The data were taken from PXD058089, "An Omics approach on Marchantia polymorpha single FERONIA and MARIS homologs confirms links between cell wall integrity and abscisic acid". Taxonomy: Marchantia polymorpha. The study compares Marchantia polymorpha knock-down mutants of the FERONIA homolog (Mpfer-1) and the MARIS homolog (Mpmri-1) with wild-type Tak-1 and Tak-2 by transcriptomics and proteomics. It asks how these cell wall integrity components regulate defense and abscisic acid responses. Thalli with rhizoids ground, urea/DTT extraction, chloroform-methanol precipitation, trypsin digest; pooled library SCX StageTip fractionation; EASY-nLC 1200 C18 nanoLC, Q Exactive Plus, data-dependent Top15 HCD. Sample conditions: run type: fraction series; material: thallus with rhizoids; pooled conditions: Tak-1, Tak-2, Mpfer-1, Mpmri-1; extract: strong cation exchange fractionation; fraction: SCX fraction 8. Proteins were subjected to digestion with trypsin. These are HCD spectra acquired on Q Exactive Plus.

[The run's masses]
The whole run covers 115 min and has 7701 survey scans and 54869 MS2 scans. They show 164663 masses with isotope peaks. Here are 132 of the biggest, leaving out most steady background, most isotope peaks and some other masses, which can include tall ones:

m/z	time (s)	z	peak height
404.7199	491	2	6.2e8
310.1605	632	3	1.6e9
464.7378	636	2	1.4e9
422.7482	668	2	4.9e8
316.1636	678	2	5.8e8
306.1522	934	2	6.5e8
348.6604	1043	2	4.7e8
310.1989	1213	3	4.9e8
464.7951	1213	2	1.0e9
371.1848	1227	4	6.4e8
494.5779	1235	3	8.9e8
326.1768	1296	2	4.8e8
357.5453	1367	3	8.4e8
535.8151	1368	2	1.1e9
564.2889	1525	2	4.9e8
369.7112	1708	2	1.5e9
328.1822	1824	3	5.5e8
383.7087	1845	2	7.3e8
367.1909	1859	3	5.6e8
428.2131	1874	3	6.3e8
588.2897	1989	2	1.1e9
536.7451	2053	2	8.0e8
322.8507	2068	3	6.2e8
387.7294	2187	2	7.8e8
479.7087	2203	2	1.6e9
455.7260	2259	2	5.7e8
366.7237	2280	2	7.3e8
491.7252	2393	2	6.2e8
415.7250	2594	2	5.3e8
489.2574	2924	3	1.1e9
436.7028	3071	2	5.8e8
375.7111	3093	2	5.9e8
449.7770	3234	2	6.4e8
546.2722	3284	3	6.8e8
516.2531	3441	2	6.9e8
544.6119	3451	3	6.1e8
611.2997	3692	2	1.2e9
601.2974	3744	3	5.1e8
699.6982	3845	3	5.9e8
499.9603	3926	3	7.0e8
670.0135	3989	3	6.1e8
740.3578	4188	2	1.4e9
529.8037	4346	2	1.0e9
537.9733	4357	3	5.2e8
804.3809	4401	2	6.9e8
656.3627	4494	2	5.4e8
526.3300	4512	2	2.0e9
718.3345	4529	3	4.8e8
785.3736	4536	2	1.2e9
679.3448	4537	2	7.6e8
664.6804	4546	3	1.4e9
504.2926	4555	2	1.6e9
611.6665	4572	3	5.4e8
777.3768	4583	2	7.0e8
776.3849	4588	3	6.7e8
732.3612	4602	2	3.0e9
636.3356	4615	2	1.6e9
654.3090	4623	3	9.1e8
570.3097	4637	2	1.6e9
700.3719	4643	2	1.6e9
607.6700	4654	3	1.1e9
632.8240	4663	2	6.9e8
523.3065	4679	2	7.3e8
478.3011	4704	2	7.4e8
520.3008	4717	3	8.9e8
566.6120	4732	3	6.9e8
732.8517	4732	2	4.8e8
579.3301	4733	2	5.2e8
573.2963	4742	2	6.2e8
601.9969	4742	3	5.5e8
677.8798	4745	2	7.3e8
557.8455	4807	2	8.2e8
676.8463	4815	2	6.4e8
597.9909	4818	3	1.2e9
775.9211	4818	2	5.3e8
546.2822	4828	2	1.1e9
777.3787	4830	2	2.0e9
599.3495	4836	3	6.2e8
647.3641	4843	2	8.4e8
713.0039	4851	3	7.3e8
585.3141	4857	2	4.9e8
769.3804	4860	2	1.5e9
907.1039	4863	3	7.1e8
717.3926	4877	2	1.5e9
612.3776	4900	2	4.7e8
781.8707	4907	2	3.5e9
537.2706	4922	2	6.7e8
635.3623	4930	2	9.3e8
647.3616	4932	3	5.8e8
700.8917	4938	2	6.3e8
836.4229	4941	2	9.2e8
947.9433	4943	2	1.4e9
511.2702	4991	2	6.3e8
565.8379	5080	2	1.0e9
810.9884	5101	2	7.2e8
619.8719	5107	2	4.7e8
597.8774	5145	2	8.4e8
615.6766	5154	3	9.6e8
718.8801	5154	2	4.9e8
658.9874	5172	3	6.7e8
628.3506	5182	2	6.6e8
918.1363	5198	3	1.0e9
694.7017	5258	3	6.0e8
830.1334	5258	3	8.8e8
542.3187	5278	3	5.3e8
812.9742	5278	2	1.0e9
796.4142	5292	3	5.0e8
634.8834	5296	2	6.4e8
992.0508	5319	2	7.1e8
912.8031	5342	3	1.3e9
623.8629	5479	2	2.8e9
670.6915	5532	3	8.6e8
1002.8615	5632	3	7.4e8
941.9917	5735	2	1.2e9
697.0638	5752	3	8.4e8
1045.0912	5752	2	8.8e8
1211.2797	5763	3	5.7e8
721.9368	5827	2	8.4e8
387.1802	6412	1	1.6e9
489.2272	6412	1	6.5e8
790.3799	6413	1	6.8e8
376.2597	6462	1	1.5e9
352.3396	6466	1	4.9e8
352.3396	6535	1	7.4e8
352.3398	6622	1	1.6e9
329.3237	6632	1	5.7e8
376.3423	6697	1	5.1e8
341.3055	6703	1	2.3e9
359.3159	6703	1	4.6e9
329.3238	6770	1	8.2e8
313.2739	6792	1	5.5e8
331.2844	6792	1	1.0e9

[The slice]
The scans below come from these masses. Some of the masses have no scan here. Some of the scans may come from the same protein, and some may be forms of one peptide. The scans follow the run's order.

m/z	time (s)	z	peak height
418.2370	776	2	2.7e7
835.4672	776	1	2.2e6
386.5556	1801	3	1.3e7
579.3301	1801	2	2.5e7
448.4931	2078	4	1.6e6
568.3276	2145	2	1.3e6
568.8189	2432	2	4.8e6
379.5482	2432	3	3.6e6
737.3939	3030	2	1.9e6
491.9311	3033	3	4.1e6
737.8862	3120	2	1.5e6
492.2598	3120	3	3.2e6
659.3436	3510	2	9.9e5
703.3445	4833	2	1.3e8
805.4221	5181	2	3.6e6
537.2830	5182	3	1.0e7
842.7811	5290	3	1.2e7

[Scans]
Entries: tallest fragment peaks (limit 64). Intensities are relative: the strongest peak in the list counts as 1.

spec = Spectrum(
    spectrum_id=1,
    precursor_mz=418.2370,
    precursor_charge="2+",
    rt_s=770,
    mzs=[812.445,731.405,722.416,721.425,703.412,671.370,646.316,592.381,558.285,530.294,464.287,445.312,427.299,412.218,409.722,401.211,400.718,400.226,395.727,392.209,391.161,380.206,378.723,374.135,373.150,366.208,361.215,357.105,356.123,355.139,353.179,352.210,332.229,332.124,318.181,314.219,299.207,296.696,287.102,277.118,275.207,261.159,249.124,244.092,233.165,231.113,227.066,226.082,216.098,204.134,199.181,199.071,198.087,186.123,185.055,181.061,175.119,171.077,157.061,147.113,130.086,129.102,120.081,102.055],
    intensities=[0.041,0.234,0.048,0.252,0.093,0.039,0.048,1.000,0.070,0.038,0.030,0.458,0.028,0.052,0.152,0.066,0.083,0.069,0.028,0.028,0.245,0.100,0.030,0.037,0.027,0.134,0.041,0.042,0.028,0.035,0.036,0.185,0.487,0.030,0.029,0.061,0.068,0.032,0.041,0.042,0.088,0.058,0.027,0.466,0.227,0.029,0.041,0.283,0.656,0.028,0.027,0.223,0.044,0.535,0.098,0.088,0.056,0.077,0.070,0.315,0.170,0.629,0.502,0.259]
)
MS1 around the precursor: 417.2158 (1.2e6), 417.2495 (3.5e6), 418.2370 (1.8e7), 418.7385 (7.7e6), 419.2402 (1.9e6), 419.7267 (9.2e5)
Putative peptide: NEFIGKK (near certain)
From: Triosephosphate isomerase (AXG93_1467s1070, A0A176WM57)
Peak identities: [(102.055, "imm. E"), (120.081, "imm. F"), (129.102, "y1-H2O"), (130.086, "y1-NH3"), (147.113, "y1"), (186.123, "int(GK)"), (216.098, "a2"), (226.082, "b2-H2O"), (227.066, "b2-NH3"), (233.165, "int(FI-CO)"), (244.092, "b2"), (249.124, "int(EF-CO)"), (261.159, "int(FI)"), (275.207, "y2"), (277.118, "int(EF)"), (296.696, "y5++"), (299.207, "int(IGK)"), (314.219, "y3-H2O"), (318.181, "int(FIG)"), (332.229, "y3"), (352.210, "y6-H2O++"), (361.215, "y6++"), (373.150, "b3-H2O"), (374.135, "b3-NH3"), (391.161, "b3"), (409.722, "prec-NH3++"), (427.299, "y4-H2O"), (445.312, "y4"), (592.381, "y5"), (703.412, "y6-H2O"), (721.425, "y6")]

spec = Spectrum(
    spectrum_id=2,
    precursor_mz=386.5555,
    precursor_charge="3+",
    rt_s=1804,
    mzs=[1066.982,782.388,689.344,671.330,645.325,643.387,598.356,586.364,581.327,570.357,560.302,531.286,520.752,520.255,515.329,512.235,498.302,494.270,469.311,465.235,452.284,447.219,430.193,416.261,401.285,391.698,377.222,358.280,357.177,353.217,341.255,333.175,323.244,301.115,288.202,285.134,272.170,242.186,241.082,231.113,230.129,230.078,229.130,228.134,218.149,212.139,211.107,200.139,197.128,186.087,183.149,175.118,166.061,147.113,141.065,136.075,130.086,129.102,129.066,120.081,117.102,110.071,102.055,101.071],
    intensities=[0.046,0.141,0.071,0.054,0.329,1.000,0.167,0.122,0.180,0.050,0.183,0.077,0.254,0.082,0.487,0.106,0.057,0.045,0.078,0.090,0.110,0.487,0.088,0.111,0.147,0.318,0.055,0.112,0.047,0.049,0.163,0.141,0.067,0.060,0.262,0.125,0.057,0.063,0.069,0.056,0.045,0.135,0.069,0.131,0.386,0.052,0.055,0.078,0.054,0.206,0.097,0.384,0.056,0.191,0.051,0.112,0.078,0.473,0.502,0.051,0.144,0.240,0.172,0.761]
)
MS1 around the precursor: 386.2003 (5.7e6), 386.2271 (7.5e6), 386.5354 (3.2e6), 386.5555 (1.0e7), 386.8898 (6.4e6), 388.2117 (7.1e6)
Putative peptide: KLVQELNDAK (near certain)
From: Triosephosphate isomerase (AXG93_1467s1070, A0A176WM57)
Peak identities: [(101.071, "imm. Q"), (102.055, "imm. E"), (129.102, "y1-H2O"), (130.086, "y1-NH3"), (147.113, "y1"), (200.139, "y2-H2O"), (218.149, "y2"), (242.186, "b2"), (301.115, "int(NDA)"), (323.244, "b3-H2O"), (333.175, "y3"), (341.255, "b3"), (357.177, "int(VQE)"), (430.193, "y4-NH3"), (447.219, "y4"), (452.284, "b4-NH3"), (469.311, "b4"), (560.302, "y5"), (570.357, "a5"), (581.327, "b5-NH3"), (598.356, "b5"), (671.330, "y6-H2O"), (689.344, "y6")]
Probable second peptide in the scan: GAGANILR/2 at m/z 386.23, with b2 129.066, y1 175.118, b3 186.087, y2 288.202, y3 401.285, y4 515.329, y5 586.364, y6 643.387

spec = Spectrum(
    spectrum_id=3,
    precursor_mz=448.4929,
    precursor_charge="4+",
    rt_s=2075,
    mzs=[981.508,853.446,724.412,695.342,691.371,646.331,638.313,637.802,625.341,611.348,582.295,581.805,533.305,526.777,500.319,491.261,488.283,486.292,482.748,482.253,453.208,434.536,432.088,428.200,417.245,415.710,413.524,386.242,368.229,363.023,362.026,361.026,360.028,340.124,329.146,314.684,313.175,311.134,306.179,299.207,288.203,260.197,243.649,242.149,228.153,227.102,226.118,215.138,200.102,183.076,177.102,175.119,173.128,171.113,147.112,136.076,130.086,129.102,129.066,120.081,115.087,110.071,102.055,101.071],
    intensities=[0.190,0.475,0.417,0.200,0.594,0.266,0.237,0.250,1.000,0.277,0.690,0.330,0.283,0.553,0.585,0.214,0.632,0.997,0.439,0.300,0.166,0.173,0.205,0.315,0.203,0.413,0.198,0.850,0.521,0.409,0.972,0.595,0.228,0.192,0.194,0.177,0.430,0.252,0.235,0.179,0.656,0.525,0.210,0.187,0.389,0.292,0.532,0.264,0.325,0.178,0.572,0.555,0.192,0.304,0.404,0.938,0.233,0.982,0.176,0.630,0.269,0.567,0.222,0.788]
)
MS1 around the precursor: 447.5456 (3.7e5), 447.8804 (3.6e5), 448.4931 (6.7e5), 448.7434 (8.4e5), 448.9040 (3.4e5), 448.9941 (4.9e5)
Putative peptide: KVASPQQAQEVHAEIR (near certain)
From: Triosephosphate isomerase (AXG93_1467s1070, A0A176WM57)
Peak identities: [(101.071, "imm. Q"), (102.055, "imm. E"), (110.071, "imm. H"), (175.119, "y1"), (242.149, "b5++"), (288.203, "y2"), (299.207, "b3"), (306.179, "b6++"), (311.134, "int(AQE-H2O)"), (313.175, "y5++"), (329.146, "int(AQE)"), (368.229, "b4-H2O"), (386.242, "b4"), (417.245, "y3"), (482.253, "y8-H2O++"), (482.748, "y8-NH3++"), (488.283, "y4"), (491.261, "y8++"), (526.777, "y9++"), (581.805, "y10-H2O++"), (582.295, "y10-NH3++"), (611.348, "b6"), (625.341, "y5"), (646.331, "y11-NH3++"), (724.412, "y6"), (853.446, "y7"), (981.508, "y8")]

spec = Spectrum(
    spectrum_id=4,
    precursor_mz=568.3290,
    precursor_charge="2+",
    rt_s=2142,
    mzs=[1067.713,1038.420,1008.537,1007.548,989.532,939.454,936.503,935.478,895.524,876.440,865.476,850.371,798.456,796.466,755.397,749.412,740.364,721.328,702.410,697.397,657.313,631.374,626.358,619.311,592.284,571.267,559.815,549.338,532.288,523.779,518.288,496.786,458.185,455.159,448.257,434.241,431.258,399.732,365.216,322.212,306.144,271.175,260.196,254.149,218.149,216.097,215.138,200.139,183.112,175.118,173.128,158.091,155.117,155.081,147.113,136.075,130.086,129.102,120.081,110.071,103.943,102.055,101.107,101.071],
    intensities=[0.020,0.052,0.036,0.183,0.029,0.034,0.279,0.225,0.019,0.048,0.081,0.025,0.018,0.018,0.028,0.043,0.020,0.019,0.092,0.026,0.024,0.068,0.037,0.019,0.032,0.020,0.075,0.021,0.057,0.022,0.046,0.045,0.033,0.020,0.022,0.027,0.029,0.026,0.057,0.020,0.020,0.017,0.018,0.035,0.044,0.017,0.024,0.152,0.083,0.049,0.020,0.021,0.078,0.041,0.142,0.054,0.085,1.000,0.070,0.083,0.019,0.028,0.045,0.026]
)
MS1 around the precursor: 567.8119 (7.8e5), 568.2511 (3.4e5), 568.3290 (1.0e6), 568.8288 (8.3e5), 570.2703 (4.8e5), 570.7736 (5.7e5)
Putative peptide: KAAYALSNGLK (near certain)
From: Triosephosphate isomerase (AXG93_1467s1070, A0A176WM57)
Peak identities: [(101.107, "a1"), (129.102, "y1-H2O"), (130.086, "y1-NH3"), (136.075, "imm. Y"), (147.113, "y1"), (183.112, "b2-NH3"), (200.139, "b2"), (254.149, "b3-NH3"), (260.196, "y2"), (271.175, "b3"), (306.144, "int(AAY)"), (431.258, "y4"), (434.241, "b4"), (518.288, "y5"), (559.815, "prec-NH3++"), (631.374, "y6"), (702.410, "y7"), (865.476, "y8"), (876.440, "b9"), (936.503, "y9"), (989.532, "b10"), (1007.548, "y10")]
Probable second peptide in the scan: AKGEAEAIFAK/2 at m/z 567.81, with y2 218.149, y3 365.216, y5 549.338, b7 657.313, y7 749.412, y9 935.478

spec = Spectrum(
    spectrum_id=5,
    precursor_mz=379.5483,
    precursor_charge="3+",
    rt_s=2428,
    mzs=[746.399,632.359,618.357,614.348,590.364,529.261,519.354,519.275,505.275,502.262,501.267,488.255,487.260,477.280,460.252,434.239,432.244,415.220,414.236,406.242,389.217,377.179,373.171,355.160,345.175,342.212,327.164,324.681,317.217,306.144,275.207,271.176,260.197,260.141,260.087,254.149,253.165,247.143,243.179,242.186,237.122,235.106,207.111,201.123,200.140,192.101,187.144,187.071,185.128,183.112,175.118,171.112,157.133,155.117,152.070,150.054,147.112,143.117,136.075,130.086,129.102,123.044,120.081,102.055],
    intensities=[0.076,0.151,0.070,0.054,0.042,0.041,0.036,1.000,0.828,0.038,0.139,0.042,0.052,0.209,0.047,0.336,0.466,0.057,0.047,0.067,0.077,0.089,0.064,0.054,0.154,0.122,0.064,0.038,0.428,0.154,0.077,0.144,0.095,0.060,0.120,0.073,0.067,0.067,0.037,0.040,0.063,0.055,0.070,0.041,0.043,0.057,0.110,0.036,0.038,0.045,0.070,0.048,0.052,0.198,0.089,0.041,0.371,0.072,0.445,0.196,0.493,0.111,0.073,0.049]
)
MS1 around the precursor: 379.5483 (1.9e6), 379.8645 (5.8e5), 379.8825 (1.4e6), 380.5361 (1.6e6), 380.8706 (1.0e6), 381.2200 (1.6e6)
Relative to scan 4, the neutral mass is about 0.98 Da heavier. Recurring here: that scan's b2, b3, b4, y1 and y2. Moved by the same mass: that scan's y4 to 432.244, y5 to 519.275, y6 to 632.359.
Putative peptide: KAAYALSN(deam)GLK (near certain)
From: Triosephosphate isomerase (AXG93_1467s1070, A0A176WM57)
Peak identities: [(129.102, "y1-H2O"), (130.086, "y1-NH3"), (136.075, "imm. Y"), (143.117, "int(GL-CO)"), (147.112, "y1"), (157.133, "int(AL-CO)"), (171.112, "int(GL)"), (183.112, "b2-NH3"), (185.128, "int(AL)"), (200.140, "b2"), (201.123, "int(LS)"), (207.111, "int(AY-CO)"), (235.106, "int(AY)"), (242.186, "y2-H2O"), (243.179, "a3"), (253.165, "b3-H2O"), (254.149, "b3-NH3"), (260.087, "int(SN(deam)G)"), (260.141, "y5++"), (260.197, "y2"), (271.176, "b3"), (306.144, "int(AAY)"), (317.217, "y3"), (373.171, "int(LSN(deam)G)"), (377.179, "int(AAYA)"), (406.242, "a4"), (414.236, "y4-H2O"), (415.220, "y4-NH3"), (432.244, "y4"), (434.239, "b4"), (477.280, "a5"), (487.260, "b5-H2O"), (501.267, "y5-H2O"), (505.275, "b5"), (519.275, "y5"), (590.364, "a6"), (614.348, "y6-H2O"), (618.357, "b6"), (632.359, "y6")]

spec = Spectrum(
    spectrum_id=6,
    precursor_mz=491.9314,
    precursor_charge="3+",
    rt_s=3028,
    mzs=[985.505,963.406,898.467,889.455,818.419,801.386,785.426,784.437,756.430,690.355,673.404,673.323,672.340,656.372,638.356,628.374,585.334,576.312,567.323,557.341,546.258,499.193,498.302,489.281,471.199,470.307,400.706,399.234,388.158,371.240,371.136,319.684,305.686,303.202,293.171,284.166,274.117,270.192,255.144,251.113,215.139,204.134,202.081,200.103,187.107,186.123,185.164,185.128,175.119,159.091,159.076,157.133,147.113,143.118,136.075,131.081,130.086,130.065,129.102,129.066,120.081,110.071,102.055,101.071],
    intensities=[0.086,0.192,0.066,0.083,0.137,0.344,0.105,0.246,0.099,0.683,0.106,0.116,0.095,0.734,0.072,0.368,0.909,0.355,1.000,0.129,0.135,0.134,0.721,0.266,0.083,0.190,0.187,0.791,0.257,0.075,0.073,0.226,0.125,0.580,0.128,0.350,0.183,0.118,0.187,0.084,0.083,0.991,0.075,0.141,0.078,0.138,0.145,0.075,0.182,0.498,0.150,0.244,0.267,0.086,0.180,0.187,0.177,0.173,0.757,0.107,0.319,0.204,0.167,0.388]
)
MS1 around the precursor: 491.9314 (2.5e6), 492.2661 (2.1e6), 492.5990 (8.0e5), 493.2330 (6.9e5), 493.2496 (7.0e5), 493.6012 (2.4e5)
Putative peptide: RIEVSAQNSWVGK (near certain)
From: Triosephosphate isomerase (AXG93_1467s1070, A0A176WM57)
Peak identities: [(101.071, "imm. Q"), (102.055, "imm. E"), (129.102, "y1-H2O"), (130.086, "y1-NH3"), (131.081, "int(SA-CO)"), (147.113, "y1"), (159.076, "int(SA)"), (159.091, "imm. W"), (186.123, "y2-H2O"), (187.107, "y2-NH3"), (200.103, "int(AQ)"), (202.081, "int(NS)"), (204.134, "y2"), (270.192, "b2"), (274.117, "int(SW)"), (284.166, "b5-H2O++"), (293.171, "b5++"), (303.202, "y3"), (319.684, "b6-H2O++"), (371.240, "a3"), (388.158, "int(NSW)"), (399.234, "b3"), (400.706, "y7-H2O++"), (470.307, "a4"), (489.281, "y4"), (498.302, "b4"), (557.341, "a5"), (567.323, "b5-H2O"), (576.312, "y5"), (585.334, "b5"), (628.374, "a6"), (638.356, "b6-H2O"), (656.372, "b6"), (672.340, "y6-H2O"), (673.323, "y6-NH3"), (690.355, "y6"), (756.430, "a7"), (784.437, "b7"), (801.386, "y7-NH3"), (818.419, "y7"), (889.455, "y8"), (898.467, "b8"), (985.505, "b9")]

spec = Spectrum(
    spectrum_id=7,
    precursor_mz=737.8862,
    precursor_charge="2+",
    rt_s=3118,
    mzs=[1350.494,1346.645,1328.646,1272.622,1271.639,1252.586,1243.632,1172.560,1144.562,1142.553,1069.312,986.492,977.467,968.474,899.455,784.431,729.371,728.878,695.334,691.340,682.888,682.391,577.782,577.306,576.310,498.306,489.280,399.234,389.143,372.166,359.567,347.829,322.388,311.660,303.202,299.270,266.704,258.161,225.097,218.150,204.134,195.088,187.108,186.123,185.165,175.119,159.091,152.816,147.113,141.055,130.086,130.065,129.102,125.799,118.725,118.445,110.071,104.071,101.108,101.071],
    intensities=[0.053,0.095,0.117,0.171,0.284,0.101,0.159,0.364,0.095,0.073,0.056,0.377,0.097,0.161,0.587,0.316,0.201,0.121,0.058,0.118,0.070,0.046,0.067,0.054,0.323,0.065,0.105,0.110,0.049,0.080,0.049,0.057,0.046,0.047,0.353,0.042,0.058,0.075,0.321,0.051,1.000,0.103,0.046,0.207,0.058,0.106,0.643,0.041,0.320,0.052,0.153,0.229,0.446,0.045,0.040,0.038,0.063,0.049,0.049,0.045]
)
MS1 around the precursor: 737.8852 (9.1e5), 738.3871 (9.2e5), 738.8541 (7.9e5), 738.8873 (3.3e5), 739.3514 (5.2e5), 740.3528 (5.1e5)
Compared with scan 6, the neutral mass is about 0.99 Da heavier. Shared peaks include that scan's b3, b4, b7, y1, y2, y3, y4 and y5. Shifted by that mass: scan 6's b8 to 899.455, b9 to 986.492, y6 to 691.340.
Putative peptide: RIEVSAQN(deam)SWVGK (near certain)
From: Triosephosphate isomerase (AXG93_1467s1070, A0A176WM57)
Peak identities: [(101.071, "imm. Q"), (101.108, "imm. K"), (129.102, "y1-H2O"), (130.086, "y1-NH3"), (147.113, "y1"), (159.091, "imm. W"), (186.123, "y2-H2O"), (187.108, "y2-NH3"), (204.134, "y2"), (303.202, "y3"), (389.143, "int(N(deam)SW)"), (399.234, "b3"), (489.280, "y4"), (498.306, "b4"), (576.310, "y5"), (577.782, "b10-H2O++"), (691.340, "y6"), (728.878, "prec-H2O++"), (729.371, "prec-NH3++"), (784.431, "b7"), (899.455, "b8"), (968.474, "b9-H2O"), (977.467, "y9"), (986.492, "b9"), (1172.560, "b10"), (1271.639, "b11"), (1328.646, "b12")]

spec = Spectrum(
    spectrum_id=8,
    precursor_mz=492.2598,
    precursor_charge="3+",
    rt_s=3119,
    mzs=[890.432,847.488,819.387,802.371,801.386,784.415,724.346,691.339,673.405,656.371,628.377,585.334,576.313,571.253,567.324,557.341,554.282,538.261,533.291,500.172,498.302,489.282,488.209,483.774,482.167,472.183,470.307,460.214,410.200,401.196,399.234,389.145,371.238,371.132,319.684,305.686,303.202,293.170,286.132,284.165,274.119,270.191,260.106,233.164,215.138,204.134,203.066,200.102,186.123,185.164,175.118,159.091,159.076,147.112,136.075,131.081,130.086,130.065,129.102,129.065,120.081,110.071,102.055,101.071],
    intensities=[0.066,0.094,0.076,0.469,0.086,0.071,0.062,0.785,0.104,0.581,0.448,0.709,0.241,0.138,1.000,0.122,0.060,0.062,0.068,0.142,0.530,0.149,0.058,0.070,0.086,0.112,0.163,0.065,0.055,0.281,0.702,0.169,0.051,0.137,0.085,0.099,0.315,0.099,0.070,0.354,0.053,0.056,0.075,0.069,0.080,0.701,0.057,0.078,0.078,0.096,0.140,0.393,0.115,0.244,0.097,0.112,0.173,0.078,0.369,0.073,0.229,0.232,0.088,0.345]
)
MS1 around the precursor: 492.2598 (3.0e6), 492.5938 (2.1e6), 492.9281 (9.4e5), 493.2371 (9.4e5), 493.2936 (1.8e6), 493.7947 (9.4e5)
The same neutral mass as scan 7, in a different charge state and at about the same time. Shared peaks include scan 7's b3, b4, y1, y2, y3, y4, y5 and y6.
Putative peptide: RIEVSAQN(deam)SWVGK (near certain)
From: Triosephosphate isomerase (AXG93_1467s1070, A0A176WM57)
Peak identities: [(101.071, "imm. Q"), (102.055, "imm. E"), (129.102, "y1-H2O"), (130.086, "y1-NH3"), (131.081, "int(SA-CO)"), (147.112, "y1"), (159.076, "int(SA)"), (159.091, "imm. W"), (186.123, "y2-H2O"), (200.102, "int(AQ)"), (203.066, "int(N(deam)S)"), (204.134, "y2"), (270.191, "b2"), (274.119, "int(SW)"), (284.165, "b5-H2O++"), (293.170, "b5++"), (303.202, "y3"), (319.684, "b6-H2O++"), (371.132, "int(N(deam)SW-H2O)"), (371.238, "a3"), (389.145, "int(N(deam)SW)"), (399.234, "b3"), (401.196, "y7-H2O++"), (410.200, "y7++"), (470.307, "a4"), (488.209, "int(N(deam)SWV)"), (489.282, "y4"), (498.302, "b4"), (557.341, "a5"), (567.324, "b5-H2O"), (576.313, "y5"), (585.334, "b5"), (628.377, "a6"), (656.371, "b6"), (691.339, "y6"), (801.386, "y7-H2O"), (802.371, "y7-NH3"), (890.432, "y8")]

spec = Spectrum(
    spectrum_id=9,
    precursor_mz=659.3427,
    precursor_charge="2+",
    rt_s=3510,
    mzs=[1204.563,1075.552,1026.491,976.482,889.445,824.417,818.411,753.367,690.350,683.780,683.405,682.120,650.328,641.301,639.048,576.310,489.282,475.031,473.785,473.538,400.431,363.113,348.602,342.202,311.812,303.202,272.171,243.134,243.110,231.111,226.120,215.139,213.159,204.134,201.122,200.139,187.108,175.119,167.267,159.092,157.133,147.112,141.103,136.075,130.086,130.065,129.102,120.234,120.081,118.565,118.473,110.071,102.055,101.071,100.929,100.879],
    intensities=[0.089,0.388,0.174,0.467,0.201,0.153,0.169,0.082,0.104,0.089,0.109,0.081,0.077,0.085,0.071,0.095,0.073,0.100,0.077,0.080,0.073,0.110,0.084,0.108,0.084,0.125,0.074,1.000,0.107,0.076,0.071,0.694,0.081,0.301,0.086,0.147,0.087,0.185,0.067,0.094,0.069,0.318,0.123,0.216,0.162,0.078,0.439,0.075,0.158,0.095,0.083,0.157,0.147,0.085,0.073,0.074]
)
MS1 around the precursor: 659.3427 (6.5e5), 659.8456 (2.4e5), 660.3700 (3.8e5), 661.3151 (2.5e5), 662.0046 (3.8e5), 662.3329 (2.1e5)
Against scan 6, the neutral mass is about 156.10 Da lighter. The peaks in common include scan 6's y1, y2, y3, y4, y5, y6, y7 and y8. Shifted by that mass: scan 6's b3 to 243.134 (b2 here), b4 to 342.202 (b3 here).
Putative peptide: IEVSAQNSWVGK (near certain)
From: Triosephosphate isomerase (AXG93_1467s1070, A0A176WM57)
Peak identities: [(101.071, "imm. Q"), (102.055, "imm. E"), (129.102, "y1-H2O"), (130.086, "y1-NH3"), (147.112, "y1"), (159.092, "imm. W"), (187.108, "y2-NH3"), (204.134, "y2"), (215.139, "a2"), (243.110, "int(QN)"), (243.134, "b2"), (303.202, "y3"), (342.202, "b3"), (489.282, "y4"), (576.310, "y5"), (690.350, "y6"), (818.411, "y7"), (889.445, "y8"), (976.482, "y9"), (1075.552, "y10")]

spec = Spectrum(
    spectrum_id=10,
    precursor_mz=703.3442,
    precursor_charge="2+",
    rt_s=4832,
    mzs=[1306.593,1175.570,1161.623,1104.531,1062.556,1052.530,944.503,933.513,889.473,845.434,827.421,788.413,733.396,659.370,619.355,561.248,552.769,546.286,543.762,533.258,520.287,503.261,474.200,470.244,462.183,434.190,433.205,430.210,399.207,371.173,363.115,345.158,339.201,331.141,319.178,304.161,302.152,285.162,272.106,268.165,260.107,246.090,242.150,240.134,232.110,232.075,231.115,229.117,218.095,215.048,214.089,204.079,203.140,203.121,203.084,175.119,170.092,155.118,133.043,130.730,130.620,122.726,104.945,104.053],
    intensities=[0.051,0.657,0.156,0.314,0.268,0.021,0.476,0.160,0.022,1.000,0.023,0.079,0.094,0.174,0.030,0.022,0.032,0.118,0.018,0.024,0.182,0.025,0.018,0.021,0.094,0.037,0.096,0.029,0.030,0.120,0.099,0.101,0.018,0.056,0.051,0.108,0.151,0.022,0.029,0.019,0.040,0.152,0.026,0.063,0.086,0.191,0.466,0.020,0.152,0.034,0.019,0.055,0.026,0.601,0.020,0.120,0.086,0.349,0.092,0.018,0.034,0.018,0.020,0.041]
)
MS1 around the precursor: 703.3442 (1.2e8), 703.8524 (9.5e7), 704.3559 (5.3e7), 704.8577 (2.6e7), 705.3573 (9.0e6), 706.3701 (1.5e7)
Putative peptide: VMAC(cam)VGELLEER (near certain)
From: Triosephosphate isomerase (AXG93_1467s1070, A0A176WM57)
Peak identities: [(104.053, "imm. M"), (133.043, "imm. C(cam)"), (175.119, "y1"), (203.084, "int(MA)"), (203.121, "a2"), (204.079, "int(AC(cam)-CO)"), (231.115, "b2"), (232.075, "int(AC(cam))"), (232.110, "int(C(cam)V-CO)"), (260.107, "int(C(cam)V)"), (302.152, "b3"), (304.161, "y2"), (331.141, "int(AC(cam)V)"), (363.115, "int(MAC(cam))"), (433.205, "y3"), (434.190, "a4"), (462.183, "b4"), (533.258, "a5"), (543.762, "y9-H2O++"), (546.286, "y4"), (552.769, "y9++"), (561.248, "b5"), (659.370, "y5"), (788.413, "y6"), (827.421, "y7-H2O"), (845.434, "y7"), (944.503, "y8"), (1104.531, "y9"), (1175.570, "y10")]
Probable second peptide in the scan: NMVESLNVPTFR/2 at m/z 703.86, with b2 246.090, b3 345.158, b4 474.200, y4 520.287, y5 619.355, y6 733.396, y8 933.513, y9 1062.556, y10 1161.623

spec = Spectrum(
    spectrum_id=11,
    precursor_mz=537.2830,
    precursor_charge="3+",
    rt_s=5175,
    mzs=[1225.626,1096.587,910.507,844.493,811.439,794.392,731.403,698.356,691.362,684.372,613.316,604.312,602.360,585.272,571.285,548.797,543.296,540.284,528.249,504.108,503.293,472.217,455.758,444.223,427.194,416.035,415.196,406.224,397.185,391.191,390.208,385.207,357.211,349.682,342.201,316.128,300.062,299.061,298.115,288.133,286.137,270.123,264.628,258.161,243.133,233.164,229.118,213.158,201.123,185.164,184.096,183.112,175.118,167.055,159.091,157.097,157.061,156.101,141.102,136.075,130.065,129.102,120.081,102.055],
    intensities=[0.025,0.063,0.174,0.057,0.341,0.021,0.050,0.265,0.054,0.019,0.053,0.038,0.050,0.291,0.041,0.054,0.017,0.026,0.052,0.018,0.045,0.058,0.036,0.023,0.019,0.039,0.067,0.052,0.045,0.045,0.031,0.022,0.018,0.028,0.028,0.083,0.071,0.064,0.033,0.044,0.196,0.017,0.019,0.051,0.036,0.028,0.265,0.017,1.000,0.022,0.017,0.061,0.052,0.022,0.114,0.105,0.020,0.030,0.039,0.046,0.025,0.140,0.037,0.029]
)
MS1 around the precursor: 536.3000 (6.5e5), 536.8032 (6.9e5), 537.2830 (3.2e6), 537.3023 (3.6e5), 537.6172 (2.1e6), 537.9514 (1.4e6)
Putative peptide: DLGVEWVILGHSER (near certain)
From: Triosephosphate isomerase (AXG93_1467s1070, A0A176WM57)
Peak identities: [(102.055, "imm. E"), (129.102, "int(GV-CO)"), (157.097, "int(GV)"), (159.091, "imm. W"), (175.118, "y1"), (185.164, "int(VI-CO)"), (201.123, "a2"), (213.158, "int(VI)"), (229.118, "b2"), (264.628, "y4++"), (286.137, "b3"), (288.133, "int(EW-CO)"), (298.115, "int(EW-H2O)"), (316.128, "int(EW)"), (349.682, "y6++"), (357.211, "a4"), (385.207, "b4"), (391.191, "y3"), (397.185, "int(VEW-H2O)"), (406.224, "y7++"), (415.196, "int(VEW)"), (455.758, "y8++"), (472.217, "int(GVEW)"), (528.249, "y4"), (540.284, "y9-NH3++"), (548.797, "y9++"), (585.272, "y5"), (604.312, "y10-H2O++"), (613.316, "y10++"), (691.362, "y12++"), (698.356, "y6"), (811.439, "y7"), (910.507, "y8"), (1096.587, "y9"), (1225.626, "y10")]
Probable second peptide in the scan: DILEVLASGR/2 at m/z 536.80, with b3 342.201, y4 390.208, y5 503.293, y6 602.360, y7 731.403

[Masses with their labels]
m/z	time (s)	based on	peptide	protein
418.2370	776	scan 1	NEFIGKK	Triosephosphate isomerase (A0A176WM57)
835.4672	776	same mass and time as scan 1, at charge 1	NEFIGKK	Triosephosphate isomerase (A0A176WM57)
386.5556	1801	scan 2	KLVQELNDAK	Triosephosphate isomerase (A0A176WM57)
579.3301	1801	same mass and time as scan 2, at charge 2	KLVQELNDAK	Triosephosphate isomerase (A0A176WM57)
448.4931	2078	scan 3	KVASPQQAQEVHAEIR	Triosephosphate isomerase (A0A176WM57)
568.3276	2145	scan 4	KAAYALSNGLK	Triosephosphate isomerase (A0A176WM57)
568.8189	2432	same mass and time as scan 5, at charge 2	KAAYALSN(deam)GLK	Triosephosphate isomerase (A0A176WM57)
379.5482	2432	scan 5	KAAYALSN(deam)GLK	Triosephosphate isomerase (A0A176WM57)
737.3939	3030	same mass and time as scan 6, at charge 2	RIEVSAQNSWVGK	Triosephosphate isomerase (A0A176WM57)
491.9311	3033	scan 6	RIEVSAQNSWVGK	Triosephosphate isomerase (A0A176WM57)
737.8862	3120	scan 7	RIEVSAQN(deam)SWVGK	Triosephosphate isomerase (A0A176WM57)
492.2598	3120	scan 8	RIEVSAQN(deam)SWVGK	Triosephosphate isomerase (A0A176WM57)
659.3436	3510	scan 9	IEVSAQNSWVGK	Triosephosphate isomerase (A0A176WM57)
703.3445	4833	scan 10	VMAC(cam)VGELLEER	Triosephosphate isomerase (A0A176WM57)
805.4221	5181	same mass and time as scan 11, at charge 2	DLGVEWVILGHSER	Triosephosphate isomerase (A0A176WM57)
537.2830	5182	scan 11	DLGVEWVILGHSER	Triosephosphate isomerase (A0A176WM57)
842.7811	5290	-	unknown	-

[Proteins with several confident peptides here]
- Scans 1, 2, 3, 4, 5, 6, 7, 8, 9, 10 and 11: 8 peptides of Triosephosphate isomerase (AXG93_1467s1070, A0A176WM57). These scans cover residues 121-130, 156-168, 183-196, 204-232 and 272-287 of its 353 residues.